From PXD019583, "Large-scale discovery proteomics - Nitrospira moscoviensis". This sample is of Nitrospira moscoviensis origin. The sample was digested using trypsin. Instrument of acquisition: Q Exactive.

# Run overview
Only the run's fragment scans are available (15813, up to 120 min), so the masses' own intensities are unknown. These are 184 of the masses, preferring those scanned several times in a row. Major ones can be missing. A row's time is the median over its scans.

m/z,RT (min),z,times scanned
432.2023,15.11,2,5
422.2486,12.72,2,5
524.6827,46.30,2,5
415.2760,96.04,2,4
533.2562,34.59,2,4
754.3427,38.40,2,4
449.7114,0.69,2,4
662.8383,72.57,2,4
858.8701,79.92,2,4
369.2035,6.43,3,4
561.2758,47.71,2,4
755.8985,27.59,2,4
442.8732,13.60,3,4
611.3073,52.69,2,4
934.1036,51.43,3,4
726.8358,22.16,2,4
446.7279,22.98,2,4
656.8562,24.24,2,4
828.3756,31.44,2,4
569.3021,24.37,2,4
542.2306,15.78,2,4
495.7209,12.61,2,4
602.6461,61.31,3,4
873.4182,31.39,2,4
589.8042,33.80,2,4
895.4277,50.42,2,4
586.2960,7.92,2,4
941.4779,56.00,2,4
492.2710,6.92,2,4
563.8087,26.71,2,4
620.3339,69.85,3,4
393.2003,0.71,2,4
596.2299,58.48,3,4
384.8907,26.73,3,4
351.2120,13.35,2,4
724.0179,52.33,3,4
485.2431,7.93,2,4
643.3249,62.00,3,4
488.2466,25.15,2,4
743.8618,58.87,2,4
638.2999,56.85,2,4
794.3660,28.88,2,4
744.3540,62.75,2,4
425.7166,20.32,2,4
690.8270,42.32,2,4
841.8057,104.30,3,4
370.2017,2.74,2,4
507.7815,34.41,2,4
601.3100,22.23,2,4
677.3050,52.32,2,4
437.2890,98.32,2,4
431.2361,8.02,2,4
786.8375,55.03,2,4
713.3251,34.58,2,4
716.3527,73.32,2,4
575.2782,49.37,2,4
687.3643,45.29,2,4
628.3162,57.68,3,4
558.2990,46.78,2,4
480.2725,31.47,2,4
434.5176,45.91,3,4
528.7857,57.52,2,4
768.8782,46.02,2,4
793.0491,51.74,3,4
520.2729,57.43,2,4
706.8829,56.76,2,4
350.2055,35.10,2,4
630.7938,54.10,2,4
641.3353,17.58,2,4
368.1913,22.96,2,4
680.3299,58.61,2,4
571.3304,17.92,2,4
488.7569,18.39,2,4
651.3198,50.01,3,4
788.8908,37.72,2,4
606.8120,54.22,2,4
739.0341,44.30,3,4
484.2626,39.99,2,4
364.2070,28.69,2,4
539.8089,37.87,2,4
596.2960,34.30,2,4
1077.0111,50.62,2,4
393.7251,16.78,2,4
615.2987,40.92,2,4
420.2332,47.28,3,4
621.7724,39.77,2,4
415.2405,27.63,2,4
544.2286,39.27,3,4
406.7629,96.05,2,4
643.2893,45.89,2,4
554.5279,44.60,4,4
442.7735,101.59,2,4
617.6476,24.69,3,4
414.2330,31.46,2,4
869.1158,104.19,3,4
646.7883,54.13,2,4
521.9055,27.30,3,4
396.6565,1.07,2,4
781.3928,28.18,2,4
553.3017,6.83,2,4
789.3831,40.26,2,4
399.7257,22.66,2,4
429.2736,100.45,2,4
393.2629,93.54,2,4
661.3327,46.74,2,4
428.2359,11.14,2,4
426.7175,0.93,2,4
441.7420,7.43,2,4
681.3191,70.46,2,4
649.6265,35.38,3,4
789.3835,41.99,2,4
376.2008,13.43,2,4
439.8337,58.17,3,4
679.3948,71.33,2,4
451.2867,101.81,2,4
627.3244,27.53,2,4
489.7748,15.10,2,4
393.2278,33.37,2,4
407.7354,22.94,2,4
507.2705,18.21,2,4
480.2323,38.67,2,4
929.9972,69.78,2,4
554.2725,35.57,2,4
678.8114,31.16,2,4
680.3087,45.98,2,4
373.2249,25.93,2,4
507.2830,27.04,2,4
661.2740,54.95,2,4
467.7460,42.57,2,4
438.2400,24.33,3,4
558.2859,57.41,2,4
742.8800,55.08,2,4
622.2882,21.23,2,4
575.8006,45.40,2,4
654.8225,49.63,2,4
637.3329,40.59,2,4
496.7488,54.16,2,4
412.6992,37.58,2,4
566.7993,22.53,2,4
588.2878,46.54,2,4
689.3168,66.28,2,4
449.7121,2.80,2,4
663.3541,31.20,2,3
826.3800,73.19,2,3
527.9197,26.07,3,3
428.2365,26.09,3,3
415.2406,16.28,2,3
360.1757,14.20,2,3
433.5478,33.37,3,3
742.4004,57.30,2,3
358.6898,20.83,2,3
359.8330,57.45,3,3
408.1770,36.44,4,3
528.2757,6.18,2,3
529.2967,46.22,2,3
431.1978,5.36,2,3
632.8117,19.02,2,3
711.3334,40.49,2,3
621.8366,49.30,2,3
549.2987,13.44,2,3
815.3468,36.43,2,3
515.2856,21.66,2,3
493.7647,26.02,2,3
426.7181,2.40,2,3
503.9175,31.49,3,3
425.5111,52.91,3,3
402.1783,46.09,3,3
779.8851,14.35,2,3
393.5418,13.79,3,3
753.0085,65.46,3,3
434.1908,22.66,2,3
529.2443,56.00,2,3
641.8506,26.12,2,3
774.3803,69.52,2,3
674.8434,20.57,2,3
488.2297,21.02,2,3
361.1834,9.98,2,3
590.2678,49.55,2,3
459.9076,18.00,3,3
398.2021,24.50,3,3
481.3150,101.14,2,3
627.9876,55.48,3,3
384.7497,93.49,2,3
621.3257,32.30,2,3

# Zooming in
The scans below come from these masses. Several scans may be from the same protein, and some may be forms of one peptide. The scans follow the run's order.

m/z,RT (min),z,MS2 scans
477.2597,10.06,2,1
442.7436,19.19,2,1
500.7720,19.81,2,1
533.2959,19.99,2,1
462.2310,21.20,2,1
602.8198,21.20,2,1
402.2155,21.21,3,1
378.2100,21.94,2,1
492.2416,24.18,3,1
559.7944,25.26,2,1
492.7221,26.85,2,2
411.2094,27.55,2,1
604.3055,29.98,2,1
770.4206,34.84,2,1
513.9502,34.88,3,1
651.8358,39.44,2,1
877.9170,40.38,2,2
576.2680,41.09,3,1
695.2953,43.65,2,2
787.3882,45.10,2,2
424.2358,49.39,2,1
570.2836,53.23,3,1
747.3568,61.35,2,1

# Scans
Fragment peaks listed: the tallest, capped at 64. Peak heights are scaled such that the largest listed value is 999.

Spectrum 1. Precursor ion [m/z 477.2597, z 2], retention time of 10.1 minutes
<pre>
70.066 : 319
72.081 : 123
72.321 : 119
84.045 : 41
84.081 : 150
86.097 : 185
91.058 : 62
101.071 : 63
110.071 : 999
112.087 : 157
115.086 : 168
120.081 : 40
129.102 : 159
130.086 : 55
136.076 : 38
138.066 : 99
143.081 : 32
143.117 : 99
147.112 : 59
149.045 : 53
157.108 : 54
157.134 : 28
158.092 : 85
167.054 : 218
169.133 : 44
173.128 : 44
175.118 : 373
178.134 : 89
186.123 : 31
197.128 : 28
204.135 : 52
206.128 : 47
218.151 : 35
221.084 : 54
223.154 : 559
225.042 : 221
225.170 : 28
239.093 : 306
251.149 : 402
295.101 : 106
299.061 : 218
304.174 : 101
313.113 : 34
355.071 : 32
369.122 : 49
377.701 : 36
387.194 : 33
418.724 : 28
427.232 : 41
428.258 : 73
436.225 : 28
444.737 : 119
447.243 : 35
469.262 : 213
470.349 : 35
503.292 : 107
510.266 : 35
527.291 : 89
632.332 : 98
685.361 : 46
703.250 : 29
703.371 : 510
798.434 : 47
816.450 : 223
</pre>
Matches:
1. HLAESVAAR - 99%
Identified fragments:
72.081	imm V
84.045	imm E-H2O
86.097	imm L/I
110.071	imm H
112.087	imm R-NH3
115.086	int(AA-CO)
143.081	int(AA)
157.108	y1-H2O
158.092	y1-NH3
175.118	y1
223.154	a2
251.149	b2
304.174	b3-H2O
503.292	y5
632.332	y6
685.361	y7-H2O
703.371	y7
816.450	y8

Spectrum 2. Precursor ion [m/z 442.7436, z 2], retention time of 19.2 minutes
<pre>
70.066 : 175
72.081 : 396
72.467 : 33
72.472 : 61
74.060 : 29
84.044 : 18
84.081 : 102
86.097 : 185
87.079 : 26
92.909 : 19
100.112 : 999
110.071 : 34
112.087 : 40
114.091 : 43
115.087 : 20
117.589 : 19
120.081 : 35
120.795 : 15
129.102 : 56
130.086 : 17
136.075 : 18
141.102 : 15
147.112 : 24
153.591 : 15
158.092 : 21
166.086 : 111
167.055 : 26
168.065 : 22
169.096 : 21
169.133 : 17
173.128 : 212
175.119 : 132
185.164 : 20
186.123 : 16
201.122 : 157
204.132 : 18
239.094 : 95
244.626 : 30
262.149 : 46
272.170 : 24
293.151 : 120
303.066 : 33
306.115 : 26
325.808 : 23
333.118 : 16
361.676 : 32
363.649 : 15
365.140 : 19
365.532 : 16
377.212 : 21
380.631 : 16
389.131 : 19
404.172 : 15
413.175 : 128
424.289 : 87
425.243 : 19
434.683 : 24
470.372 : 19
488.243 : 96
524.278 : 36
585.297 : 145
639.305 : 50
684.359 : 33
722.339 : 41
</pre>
Matches:
1. SIVPPESR - 99%
Identified fragments:
70.066	imm P
72.081	imm V
84.044	imm E-H2O
86.097	imm L/I
112.087	imm R-NH3
158.092	y1-NH3
173.128	a2
175.119	y1
201.122	b2
244.626	y4++
262.149	y2
293.151	y5++
488.243	y4
585.297	y5
684.359	y6

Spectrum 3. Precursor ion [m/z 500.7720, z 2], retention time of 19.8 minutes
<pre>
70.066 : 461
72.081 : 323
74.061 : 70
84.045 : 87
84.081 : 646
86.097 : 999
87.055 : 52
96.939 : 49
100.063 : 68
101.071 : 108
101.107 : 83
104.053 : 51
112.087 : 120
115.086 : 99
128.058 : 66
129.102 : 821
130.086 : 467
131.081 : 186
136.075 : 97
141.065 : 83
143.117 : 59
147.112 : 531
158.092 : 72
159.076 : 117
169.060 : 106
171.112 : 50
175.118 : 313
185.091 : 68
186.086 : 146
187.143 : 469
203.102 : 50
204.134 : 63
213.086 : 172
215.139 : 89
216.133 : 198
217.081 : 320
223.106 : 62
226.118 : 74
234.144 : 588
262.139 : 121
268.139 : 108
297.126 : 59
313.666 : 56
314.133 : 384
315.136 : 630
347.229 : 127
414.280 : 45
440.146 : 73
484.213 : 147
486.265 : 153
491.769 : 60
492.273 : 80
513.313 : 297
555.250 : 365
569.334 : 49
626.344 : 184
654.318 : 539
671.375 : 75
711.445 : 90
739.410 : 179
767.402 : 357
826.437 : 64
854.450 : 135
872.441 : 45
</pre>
Matches:
1. [Gln->pyro-Glu]-QRTDAVLSK - 99%
Identified fragments:
72.081	imm V
74.061	imm T
84.045	a1
84.081	imm K-NH3
86.097	imm L/I
101.071	imm Q
101.107	imm K
112.087	imm R-NH3
129.102	y1-H2O
130.086	y1-NH3
147.112	y1
215.139	y4-NH3++
216.133	y2-H2O
234.144	y2
268.139	b2
347.229	y3
484.213	b4
491.769	precursor-H2O++
555.250	b5
654.318	b6
739.410	a7
767.402	b7

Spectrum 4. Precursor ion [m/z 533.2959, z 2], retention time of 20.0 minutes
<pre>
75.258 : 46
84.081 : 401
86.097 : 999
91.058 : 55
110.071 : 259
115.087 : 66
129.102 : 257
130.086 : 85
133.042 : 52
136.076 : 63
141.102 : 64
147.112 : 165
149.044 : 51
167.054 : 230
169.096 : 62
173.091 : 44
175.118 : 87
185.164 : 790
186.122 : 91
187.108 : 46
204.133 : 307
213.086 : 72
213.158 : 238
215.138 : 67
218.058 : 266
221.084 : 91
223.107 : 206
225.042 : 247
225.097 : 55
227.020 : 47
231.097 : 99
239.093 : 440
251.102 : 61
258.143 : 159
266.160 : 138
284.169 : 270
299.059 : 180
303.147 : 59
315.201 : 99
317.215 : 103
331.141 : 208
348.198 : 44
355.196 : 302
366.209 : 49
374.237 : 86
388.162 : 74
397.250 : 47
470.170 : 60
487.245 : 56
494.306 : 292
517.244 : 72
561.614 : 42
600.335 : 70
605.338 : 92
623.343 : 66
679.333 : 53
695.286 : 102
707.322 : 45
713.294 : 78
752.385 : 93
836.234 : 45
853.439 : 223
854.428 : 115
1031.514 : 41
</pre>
Matches:
1. VLTEEPLHK - 99%
Identified fragments:
84.081	imm K-NH3
86.097	imm L/I
110.071	imm H
129.102	y1-H2O
130.086	y1-NH3
147.112	y1
185.164	a2
213.158	b2
266.160	y2-H2O
284.169	y2
348.198	int(PLH)
397.250	y3
494.306	y4
605.338	y5-H2O
623.343	y5
752.385	y6
853.439	y7

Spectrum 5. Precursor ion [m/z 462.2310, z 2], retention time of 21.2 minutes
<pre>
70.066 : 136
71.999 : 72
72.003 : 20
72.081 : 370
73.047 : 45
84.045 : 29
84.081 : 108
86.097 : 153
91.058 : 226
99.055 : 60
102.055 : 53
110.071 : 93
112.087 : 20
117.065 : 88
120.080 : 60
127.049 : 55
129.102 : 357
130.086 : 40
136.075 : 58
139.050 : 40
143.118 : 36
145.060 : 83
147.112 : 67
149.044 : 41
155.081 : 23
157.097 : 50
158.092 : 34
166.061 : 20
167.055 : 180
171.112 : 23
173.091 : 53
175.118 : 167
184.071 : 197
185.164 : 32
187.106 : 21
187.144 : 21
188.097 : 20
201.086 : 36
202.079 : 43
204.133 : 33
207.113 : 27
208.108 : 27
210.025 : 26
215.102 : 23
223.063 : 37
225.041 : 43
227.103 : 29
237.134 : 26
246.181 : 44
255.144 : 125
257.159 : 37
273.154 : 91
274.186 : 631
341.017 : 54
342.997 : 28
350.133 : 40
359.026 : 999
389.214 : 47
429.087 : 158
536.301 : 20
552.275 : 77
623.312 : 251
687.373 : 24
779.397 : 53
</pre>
Matches:
1. GSGVAYDVR - 99%
Identified fragments:
72.081	imm V
112.087	imm R-NH3
117.065	a2
127.049	b2-H2O
136.075	imm Y
145.060	b2
158.092	y1-NH3
175.118	y1
184.071	b3-H2O
202.079	b3
257.159	y2-NH3
274.186	y2
350.133	int(AYD)
389.214	y3
552.275	y4
623.312	y5
779.397	y7

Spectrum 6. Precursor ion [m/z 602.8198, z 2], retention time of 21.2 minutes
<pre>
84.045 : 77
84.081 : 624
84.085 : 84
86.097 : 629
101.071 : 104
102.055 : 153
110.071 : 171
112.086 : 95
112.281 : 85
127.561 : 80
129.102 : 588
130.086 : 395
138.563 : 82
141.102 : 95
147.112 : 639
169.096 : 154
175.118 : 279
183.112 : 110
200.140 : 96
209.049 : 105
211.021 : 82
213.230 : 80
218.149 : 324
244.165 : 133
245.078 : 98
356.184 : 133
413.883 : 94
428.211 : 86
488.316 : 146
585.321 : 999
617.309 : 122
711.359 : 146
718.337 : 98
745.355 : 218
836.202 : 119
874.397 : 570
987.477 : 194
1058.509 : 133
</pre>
Matches:
1. VRTEMQELAK - 99%
Identified fragments:
84.045	imm E-H2O
84.081	imm K-NH3
86.097	imm L/I
101.071	imm Q
102.055	imm E
112.086	imm R-NH3
129.102	y1-H2O
130.086	y1-NH3
147.112	y1
218.149	y2
617.309	b5
745.355	b6
874.397	b7
987.477	b8
1058.509	b9

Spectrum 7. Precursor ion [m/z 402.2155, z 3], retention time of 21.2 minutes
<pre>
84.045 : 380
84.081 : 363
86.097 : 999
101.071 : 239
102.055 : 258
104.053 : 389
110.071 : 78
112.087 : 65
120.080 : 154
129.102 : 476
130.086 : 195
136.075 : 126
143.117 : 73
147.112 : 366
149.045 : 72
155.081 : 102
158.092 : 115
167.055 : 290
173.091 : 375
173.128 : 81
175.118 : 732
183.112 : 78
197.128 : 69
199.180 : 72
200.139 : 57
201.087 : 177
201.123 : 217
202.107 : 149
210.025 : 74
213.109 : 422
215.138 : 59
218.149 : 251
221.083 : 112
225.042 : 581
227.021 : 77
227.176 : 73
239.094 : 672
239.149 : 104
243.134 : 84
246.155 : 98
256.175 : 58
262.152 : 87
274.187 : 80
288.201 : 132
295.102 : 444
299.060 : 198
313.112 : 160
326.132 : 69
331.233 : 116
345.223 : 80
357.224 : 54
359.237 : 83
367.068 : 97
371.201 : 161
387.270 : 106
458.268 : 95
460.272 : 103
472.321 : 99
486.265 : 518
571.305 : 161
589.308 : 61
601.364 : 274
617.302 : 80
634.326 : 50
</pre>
The same neutral mass as scan 6, at another charge and at about the same time. Recurring here: scan 6's b5, y1 and y2.
Matches:
1. VRTEMQELAK - 99%
Identified fragments:
84.045	imm E-H2O
84.081	imm K-NH3
86.097	imm L/I
101.071	imm Q
102.055	imm E
104.053	imm M
112.087	imm R-NH3
120.080	b2-NH3++
129.102	y1-H2O
130.086	y1-NH3
147.112	y1
200.139	y2-H2O
201.123	y2-NH3
218.149	y2
239.149	b2-NH3
256.175	b2
331.233	y3
357.224	b3
458.268	a4
460.272	y4
486.265	b4
571.305	y5-NH3
589.308	a5
617.302	b5

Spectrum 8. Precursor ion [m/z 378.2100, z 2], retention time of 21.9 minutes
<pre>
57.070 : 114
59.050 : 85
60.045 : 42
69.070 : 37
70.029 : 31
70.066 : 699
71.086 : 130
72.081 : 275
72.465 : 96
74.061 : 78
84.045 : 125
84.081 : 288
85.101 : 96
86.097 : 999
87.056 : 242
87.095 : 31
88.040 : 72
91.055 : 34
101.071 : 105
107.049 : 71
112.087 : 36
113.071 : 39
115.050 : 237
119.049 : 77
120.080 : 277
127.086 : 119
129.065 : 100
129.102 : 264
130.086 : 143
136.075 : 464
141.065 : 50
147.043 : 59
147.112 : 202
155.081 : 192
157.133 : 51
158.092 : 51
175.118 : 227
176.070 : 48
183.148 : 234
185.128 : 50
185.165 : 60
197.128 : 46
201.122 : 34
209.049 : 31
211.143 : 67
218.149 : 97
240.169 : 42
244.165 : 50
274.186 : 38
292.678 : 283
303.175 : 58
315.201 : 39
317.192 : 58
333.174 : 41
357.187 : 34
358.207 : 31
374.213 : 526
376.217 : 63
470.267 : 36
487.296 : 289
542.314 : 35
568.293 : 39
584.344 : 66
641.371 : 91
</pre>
Matches:
1. NGPRALQ - 75%
Identified fragments:
70.066	imm P
84.045	imm Q-NH3
86.097	imm L/I
87.056	a1
101.071	imm Q
112.087	imm R-NH3
129.065	y1-H2O
292.678	y5++
470.267	y4-NH3
487.296	y4
584.344	y5
641.371	y6

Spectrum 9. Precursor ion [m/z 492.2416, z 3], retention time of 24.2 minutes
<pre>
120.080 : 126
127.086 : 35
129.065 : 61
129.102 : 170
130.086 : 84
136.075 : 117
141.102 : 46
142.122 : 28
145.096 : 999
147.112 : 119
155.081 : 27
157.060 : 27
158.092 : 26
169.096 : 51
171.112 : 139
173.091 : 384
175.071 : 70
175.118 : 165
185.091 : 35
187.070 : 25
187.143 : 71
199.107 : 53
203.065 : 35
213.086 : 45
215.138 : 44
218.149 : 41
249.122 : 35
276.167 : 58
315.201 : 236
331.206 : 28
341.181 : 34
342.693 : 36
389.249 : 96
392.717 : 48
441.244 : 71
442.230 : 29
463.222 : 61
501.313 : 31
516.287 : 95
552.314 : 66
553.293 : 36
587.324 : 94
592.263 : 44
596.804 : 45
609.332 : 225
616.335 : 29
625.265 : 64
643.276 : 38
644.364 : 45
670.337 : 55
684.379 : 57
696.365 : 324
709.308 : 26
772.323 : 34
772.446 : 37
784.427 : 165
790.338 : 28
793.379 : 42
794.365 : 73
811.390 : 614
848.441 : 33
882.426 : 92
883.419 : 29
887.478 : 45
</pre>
Matches:
1. EQNRDFPAGQVGR as its M+1 isotope - 80%
Identified fragments:
120.080	imm F
158.092	y1-NH3
175.118	y1
331.206	y3
342.693	y7++
516.287	y5
587.324	y6
625.265	b5-H2O
643.276	b5
684.379	y7
772.323	b6-H2O
790.338	b6

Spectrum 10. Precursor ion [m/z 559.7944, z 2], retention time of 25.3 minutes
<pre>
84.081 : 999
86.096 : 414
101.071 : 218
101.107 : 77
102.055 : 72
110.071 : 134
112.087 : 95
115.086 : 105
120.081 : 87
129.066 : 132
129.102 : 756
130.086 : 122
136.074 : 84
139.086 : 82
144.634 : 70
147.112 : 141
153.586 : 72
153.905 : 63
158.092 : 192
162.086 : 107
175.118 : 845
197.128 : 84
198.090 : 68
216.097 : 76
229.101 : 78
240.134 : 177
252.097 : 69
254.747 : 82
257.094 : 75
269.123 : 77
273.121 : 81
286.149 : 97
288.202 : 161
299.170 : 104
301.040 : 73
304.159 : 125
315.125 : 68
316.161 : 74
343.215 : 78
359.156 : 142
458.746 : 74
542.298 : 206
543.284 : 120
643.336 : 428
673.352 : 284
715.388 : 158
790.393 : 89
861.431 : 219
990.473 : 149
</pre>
Matches:
1. KEAFPIEER - 99%
Identified fragments:
84.081	imm K-NH3
86.096	imm L/I
101.107	a1
102.055	imm E
112.087	imm R-NH3
120.081	imm F
158.092	y1-NH3
175.118	y1
240.134	b2-H2O
286.149	y2-H2O
304.159	y2
316.161	int(AFP)
643.336	y5
790.393	y6
861.431	y7
990.473	y8

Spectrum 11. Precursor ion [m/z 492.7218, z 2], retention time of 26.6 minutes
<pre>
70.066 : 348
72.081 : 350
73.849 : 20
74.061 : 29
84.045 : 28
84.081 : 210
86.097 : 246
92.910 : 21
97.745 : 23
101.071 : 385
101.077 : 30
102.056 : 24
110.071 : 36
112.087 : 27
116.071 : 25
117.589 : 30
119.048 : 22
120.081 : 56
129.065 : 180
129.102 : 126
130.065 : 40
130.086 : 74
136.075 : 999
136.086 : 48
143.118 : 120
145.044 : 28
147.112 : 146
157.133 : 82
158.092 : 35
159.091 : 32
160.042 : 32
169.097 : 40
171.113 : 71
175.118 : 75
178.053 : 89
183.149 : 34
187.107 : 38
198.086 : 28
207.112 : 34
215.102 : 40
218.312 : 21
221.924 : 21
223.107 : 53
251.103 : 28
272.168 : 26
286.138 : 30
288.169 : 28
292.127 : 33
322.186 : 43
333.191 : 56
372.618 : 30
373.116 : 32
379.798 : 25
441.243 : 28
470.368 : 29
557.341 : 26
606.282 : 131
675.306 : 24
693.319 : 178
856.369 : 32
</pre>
Matches:
1. GAYSN[Deamidated]GTWK - 95%
Identified fragments:
74.061	imm T
84.081	imm K-NH3
101.071	a2
129.065	b2
129.102	y1-H2O
130.086	y1-NH3
136.075	imm Y
147.112	y1
159.091	imm W
223.107	int(YS-CO)
251.103	int(YS)
292.127	b3
333.191	y2
606.282	y5
675.306	y6-H2O
693.319	y6
856.369	y7

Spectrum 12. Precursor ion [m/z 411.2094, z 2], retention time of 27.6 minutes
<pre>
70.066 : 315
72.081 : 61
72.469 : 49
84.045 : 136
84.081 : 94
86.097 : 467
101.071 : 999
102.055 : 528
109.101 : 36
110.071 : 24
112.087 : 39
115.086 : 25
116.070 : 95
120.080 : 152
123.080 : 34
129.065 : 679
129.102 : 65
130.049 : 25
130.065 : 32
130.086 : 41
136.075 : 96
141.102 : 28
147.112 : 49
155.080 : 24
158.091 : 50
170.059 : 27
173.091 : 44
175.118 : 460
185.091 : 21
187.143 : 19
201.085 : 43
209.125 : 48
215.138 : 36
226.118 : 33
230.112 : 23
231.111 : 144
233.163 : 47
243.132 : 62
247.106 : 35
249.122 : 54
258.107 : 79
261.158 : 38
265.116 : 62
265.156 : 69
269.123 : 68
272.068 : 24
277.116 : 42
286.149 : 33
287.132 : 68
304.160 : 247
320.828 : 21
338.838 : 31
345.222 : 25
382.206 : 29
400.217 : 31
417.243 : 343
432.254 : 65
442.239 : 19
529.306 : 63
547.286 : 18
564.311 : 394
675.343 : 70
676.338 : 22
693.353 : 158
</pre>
Matches:
1. GAEFLER - 99%
Identified fragments:
84.045	imm E-H2O
86.097	imm L/I
101.071	a2
102.055	imm E
112.087	imm R-NH3
120.080	imm F
129.065	b2
158.091	y1-NH3
173.091	int(AE-CO)
175.118	y1
201.085	int(AE)
215.138	int(LE-CO)
230.112	a3
233.163	int(FL-CO)
243.132	int(LE)
249.122	int(EF-CO)
258.107	b3
261.158	int(FL)
277.116	int(EF)
286.149	y2-H2O
287.132	y2-NH3
304.160	y2
400.217	y3-NH3
417.243	y3
547.286	y4-NH3
564.311	y4
675.343	y5-H2O
693.353	y5

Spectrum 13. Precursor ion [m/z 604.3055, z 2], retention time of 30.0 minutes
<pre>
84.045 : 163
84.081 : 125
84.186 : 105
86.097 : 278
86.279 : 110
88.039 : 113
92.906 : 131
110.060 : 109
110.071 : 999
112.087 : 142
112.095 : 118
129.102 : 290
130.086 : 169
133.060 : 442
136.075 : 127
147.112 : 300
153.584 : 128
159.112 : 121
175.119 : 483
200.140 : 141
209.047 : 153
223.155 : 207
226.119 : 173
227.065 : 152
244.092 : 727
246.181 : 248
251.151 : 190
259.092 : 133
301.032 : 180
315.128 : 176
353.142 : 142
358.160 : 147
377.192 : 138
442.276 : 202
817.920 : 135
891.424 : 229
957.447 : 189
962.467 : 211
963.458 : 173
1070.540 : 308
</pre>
Matches:
1. HLDEVGDAVPR - 50%
Identified fragments:
84.045	imm E-H2O
86.097	imm L/I
88.039	imm D
110.071	imm H
112.087	imm R-NH3
175.119	y1
223.155	a2
244.092	int(GDA)
251.151	b2
358.160	int(LDE)
442.276	y4
957.447	y9
1070.540	y10

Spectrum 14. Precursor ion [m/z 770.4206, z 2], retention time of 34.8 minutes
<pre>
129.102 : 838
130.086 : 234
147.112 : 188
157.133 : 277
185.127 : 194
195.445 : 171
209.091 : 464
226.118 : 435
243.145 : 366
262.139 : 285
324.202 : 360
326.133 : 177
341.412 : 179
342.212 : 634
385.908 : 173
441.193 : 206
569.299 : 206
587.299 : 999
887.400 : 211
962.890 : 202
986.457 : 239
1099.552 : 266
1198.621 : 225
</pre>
Matches:
1. NKVVLVNGEPLDDK - 99%
Identified fragments:
129.102	y1-H2O
130.086	y1-NH3
147.112	y1
226.118	b2-NH3
243.145	b2
262.139	y2
324.202	b3-H2O
342.212	b3
441.193	int(PLDD)
569.299	y5-H2O
587.299	y5
887.400	y8
986.457	y9
1099.552	y10
1198.621	y11

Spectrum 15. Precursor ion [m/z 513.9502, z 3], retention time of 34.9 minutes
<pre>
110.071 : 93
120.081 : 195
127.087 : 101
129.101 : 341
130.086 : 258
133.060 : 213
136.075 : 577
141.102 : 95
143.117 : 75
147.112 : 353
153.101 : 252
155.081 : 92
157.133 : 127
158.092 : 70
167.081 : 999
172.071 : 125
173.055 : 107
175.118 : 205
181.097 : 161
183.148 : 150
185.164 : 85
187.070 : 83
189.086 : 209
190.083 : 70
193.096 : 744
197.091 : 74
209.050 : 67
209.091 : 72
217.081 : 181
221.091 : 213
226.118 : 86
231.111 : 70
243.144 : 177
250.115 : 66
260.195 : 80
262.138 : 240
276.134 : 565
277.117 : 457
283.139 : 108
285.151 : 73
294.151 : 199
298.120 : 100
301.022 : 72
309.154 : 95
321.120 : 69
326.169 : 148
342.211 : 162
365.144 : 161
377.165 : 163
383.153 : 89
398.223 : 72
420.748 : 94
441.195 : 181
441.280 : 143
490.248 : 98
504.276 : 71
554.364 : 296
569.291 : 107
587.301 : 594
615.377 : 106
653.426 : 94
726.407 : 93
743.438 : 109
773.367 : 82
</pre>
The same neutral mass as scan 14, in a different charge state and at about the same time. The peaks in common include that scan's b2, b3, y1, y2 and y5.
Matches:
1. NKVVLVNGEPLDDK - 99%
Identified fragments:
129.101	y1-H2O
130.086	y1-NH3
147.112	y1
189.086	y3++
226.118	b2-NH3
243.144	b2
262.138	y2
285.151	y5-H2O++
294.151	y5++
326.169	int(PLD)
342.211	b3
377.165	y3
441.195	int(PLDD)
441.280	b4
490.248	y4
554.364	b5
569.291	y5-H2O
587.301	y5
653.426	b6
773.367	y7

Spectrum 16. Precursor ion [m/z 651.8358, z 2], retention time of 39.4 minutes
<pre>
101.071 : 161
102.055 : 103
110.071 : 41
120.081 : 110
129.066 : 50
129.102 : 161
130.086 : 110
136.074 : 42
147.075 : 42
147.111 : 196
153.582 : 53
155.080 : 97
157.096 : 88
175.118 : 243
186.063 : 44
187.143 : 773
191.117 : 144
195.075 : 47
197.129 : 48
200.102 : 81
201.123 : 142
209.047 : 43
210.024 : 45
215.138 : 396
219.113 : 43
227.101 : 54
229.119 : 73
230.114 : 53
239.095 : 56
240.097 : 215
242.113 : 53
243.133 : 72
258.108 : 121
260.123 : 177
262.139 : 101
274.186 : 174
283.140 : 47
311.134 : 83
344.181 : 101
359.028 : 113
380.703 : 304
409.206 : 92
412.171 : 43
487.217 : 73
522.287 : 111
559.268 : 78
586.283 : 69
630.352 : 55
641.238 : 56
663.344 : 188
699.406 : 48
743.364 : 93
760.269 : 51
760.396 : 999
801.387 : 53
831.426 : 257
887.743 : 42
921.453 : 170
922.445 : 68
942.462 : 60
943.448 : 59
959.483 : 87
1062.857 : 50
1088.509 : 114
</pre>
Matches:
1. TLEQAPPYEVR - 99%
Identified fragments:
101.071	imm Q
102.055	imm E
136.074	imm Y
175.118	y1
187.143	a2
197.129	b2-H2O
200.102	int(QA)
201.123	int(EV-CO)
215.138	b2
229.119	int(EV)
230.114	int(EQ-CO)
240.097	int(EQ-H2O)
243.133	int(LE)
258.108	int(EQ)
274.186	y2
344.181	b3
380.703	y6++
487.217	int(PPYE)
586.283	int(PPYEV)
663.344	y5
743.364	y6-NH3
760.396	y6
831.426	y7
942.462	y8-NH3
959.483	y8

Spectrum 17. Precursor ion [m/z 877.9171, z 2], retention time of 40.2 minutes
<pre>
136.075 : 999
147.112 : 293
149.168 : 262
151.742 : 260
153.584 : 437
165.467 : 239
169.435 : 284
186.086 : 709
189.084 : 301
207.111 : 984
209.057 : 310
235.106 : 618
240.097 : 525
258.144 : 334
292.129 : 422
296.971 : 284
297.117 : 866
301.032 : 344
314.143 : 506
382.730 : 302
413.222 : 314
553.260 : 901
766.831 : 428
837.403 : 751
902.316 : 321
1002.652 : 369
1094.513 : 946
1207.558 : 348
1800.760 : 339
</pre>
Matches:
1. AYGQQIEQGQVDYQK - 90%
Identified fragments:
136.075	imm Y
147.112	y1
186.086	int(GQ)
207.111	a2
235.106	b2
258.144	y2-NH3
292.129	b3
314.143	int(GQQ)
553.260	y4
837.403	y7
1094.513	y9

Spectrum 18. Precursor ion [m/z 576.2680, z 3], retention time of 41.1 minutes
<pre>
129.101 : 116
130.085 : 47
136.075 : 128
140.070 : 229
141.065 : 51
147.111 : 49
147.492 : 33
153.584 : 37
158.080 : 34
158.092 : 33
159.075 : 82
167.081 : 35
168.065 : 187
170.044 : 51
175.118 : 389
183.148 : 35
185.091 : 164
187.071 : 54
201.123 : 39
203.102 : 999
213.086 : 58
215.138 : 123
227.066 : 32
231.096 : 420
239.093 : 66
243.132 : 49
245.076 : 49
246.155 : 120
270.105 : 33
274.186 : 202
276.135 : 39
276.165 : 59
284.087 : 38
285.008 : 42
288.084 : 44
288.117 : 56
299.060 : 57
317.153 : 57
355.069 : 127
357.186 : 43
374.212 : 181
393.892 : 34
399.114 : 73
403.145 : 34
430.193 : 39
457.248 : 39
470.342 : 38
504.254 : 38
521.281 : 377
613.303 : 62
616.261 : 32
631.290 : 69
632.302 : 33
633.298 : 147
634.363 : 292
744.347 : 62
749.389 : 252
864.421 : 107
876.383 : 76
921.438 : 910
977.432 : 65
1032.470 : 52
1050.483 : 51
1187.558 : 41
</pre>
Matches: unknown
Several fragments fit a peptide of similar m/z: TEGDDLFQAR (2+, m/z 576.27): y1 175.118, b2 231.096, y2 246.155, b3 288.117, y3 374.212, b4 403.145, y4 521.281, y5 634.363, y6 749.389, y7 864.421, y8 921.438, y9 1050.483

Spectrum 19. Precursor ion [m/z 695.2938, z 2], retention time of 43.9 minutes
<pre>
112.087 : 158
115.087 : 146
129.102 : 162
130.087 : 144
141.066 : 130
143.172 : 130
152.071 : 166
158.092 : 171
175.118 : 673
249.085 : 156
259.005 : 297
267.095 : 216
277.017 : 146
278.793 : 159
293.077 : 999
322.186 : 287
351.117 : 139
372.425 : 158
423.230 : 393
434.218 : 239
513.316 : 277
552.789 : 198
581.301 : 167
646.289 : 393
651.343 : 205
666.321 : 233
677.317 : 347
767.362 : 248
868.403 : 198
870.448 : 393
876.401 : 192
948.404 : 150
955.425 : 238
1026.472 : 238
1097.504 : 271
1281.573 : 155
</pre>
Matches: unidentified

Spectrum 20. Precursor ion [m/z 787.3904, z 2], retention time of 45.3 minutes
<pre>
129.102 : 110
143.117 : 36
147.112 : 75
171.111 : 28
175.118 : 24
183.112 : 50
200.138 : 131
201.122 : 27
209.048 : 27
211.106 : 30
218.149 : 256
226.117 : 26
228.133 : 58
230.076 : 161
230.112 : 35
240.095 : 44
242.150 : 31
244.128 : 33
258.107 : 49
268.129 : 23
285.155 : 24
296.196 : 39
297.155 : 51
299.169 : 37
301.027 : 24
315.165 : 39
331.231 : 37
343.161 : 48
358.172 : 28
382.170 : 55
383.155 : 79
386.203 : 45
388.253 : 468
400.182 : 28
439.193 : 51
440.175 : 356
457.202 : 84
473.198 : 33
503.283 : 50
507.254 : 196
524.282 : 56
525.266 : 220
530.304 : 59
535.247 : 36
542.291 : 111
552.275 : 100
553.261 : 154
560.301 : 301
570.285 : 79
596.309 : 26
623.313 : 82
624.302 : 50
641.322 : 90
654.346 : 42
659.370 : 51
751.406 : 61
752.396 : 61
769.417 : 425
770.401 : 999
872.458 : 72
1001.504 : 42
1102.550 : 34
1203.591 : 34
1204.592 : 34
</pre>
Matches:
1. QELTTEGGLDVAGQR - 90%
Identified fragments:
175.118	y1
230.112	a2
240.095	b2-H2O
258.107	b2
530.304	y5
872.458	y9
1001.504	y10
1102.550	y11
1203.591	y12
1204.592	y12 isotope

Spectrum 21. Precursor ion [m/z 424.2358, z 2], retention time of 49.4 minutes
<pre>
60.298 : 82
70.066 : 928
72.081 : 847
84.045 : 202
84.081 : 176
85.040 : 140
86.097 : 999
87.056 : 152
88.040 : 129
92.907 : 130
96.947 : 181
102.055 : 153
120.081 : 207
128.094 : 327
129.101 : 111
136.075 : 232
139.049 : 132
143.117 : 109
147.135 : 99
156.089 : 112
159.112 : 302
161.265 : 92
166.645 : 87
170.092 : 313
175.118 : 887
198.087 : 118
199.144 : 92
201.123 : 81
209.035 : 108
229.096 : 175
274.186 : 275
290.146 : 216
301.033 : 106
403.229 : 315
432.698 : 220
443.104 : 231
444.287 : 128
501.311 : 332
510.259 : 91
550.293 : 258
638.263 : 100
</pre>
Matches: no reliable match

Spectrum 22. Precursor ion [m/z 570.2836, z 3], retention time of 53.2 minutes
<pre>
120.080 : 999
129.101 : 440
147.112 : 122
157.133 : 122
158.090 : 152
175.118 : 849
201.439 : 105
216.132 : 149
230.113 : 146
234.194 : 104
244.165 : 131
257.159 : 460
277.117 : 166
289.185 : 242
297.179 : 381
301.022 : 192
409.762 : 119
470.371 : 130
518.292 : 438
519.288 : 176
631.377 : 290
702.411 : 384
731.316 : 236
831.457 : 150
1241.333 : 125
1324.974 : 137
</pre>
Matches:
1. SKEADAEFEAITQAAK - 99%
Identified fragments:
120.080	imm F
129.101	y1-H2O
147.112	y1
216.132	b2
230.113	int(TQ)
277.117	int(EF)
289.185	y3
518.292	y5
631.377	y6
702.411	y7
731.316	b7
831.457	y8

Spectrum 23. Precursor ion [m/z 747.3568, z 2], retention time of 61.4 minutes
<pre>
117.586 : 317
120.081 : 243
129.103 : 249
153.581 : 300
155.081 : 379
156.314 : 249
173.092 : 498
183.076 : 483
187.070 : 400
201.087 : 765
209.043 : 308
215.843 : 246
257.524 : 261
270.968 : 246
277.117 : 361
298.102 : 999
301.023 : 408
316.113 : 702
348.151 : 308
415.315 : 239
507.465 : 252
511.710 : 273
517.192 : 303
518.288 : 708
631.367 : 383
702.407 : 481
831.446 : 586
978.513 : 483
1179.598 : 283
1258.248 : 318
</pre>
Compared with scan 22, this peptide measures about 215.13 Da lighter. The peaks in common include that scan's y5, y6, y7 and y8.
Matches:
1. EADAEFEAITQAAK - 99%
Identified fragments:
120.081	imm F
129.103	y1-H2O
173.092	a2
183.076	b2-H2O
187.070	int(AD)
201.087	b2
277.117	int(EF)
298.102	b3-H2O
316.113	b3
348.151	int(AEF)
518.288	y5
631.367	y6
702.407	y7
831.446	y8
978.513	y9

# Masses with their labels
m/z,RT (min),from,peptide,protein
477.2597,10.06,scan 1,HLAESVAAR,DUF507 domain-containing protein (A0A0K2GA85)
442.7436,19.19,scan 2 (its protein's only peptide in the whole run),SIVPPESR,Maltokinase (A0A0K2GH40) (rests on one peptide)
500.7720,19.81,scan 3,[Gln->pyro-Glu]-QRTDAVLSK,Multidrug efflux system protein (A0A0K2G6J6)
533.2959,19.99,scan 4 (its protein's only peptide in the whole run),VLTEEPLHK,Putative Mannosyltransferase (A0A0K2GG51) (rests on one peptide)
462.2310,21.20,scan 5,GSGVAYDVR,nuoCD
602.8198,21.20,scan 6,VRTEMQELAK,Multidrug efflux system protein (A0A0K2G6J6)
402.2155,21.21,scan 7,VRTEMQELAK,Multidrug efflux system protein (A0A0K2G6J6)
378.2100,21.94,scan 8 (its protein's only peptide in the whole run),NGPRALQ (uncertain),"Uncharacterized protein (A0A0K2GA56), if the peptide is right (rests on one peptide)"
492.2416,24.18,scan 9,EQNRDFPAGQVGR as its M+1 isotope (uncertain),"Multidrug efflux system protein (A0A0K2G6J6), if the peptide is right"
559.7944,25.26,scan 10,KEAFPIEER,dat
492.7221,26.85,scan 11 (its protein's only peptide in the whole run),GAYSN[Deamidated]GTWK,"Putative nitrite oxidoreductase, membrane subunit (A0A0K2G877) (rests on one peptide)"
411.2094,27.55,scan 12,GAEFLER,nuoCD
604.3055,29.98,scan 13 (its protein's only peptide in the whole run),HLDEVGDAVPR (uncertain),"D-lactate dehydrogenase (cytochrome) (A0A0K2GBE0), if the peptide is right (rests on one peptide)"
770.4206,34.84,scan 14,NKVVLVNGEPLDDK,lepB
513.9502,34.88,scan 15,NKVVLVNGEPLDDK,lepB
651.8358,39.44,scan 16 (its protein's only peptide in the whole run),TLEQAPPYEVR,pncB (rests on one peptide)
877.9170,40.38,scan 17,AYGQQIEQGQVDYQK,DUF507 domain-containing protein (A0A0K2GA85)
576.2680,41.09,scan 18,no label,-
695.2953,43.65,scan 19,no label,-
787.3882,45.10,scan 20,QELTTEGGLDVAGQR,pdxJ
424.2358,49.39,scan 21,no label,-
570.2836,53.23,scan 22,SKEADAEFEAITQAAK,pdxJ
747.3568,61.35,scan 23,EADAEFEAITQAAK,pdxJ

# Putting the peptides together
- Scans 1 and 17: 2 peptides of DUF507 domain-containing protein (NITMOv2_1454, A0A0K2GA85). These scans cover residues 10-18 and 62-76 of its 93 residues.
- Scans 3, 6 and 7: 2 peptides of Multidrug efflux system protein (NITMOv2_0025, A0A0K2G6J6). These scans cover residues 308-317 and 583-591 of its 1084 residues. Scan 9 may belong here too.
- Scans 5 and 12: 2 peptides of NADH-quinone oxidoreductase, subunits C and D (nuoCD, A0A0K2G8R0). These scans cover residues 107-113 and 415-423 of its 583 residues.
- Scans 20, 22 and 23: 3 peptides of Pyridoxine 5'-phosphate synthase (pdxJ, A0A0K2GIY9). These scans cover residues 97-111 and 163-178 of its 237 residues.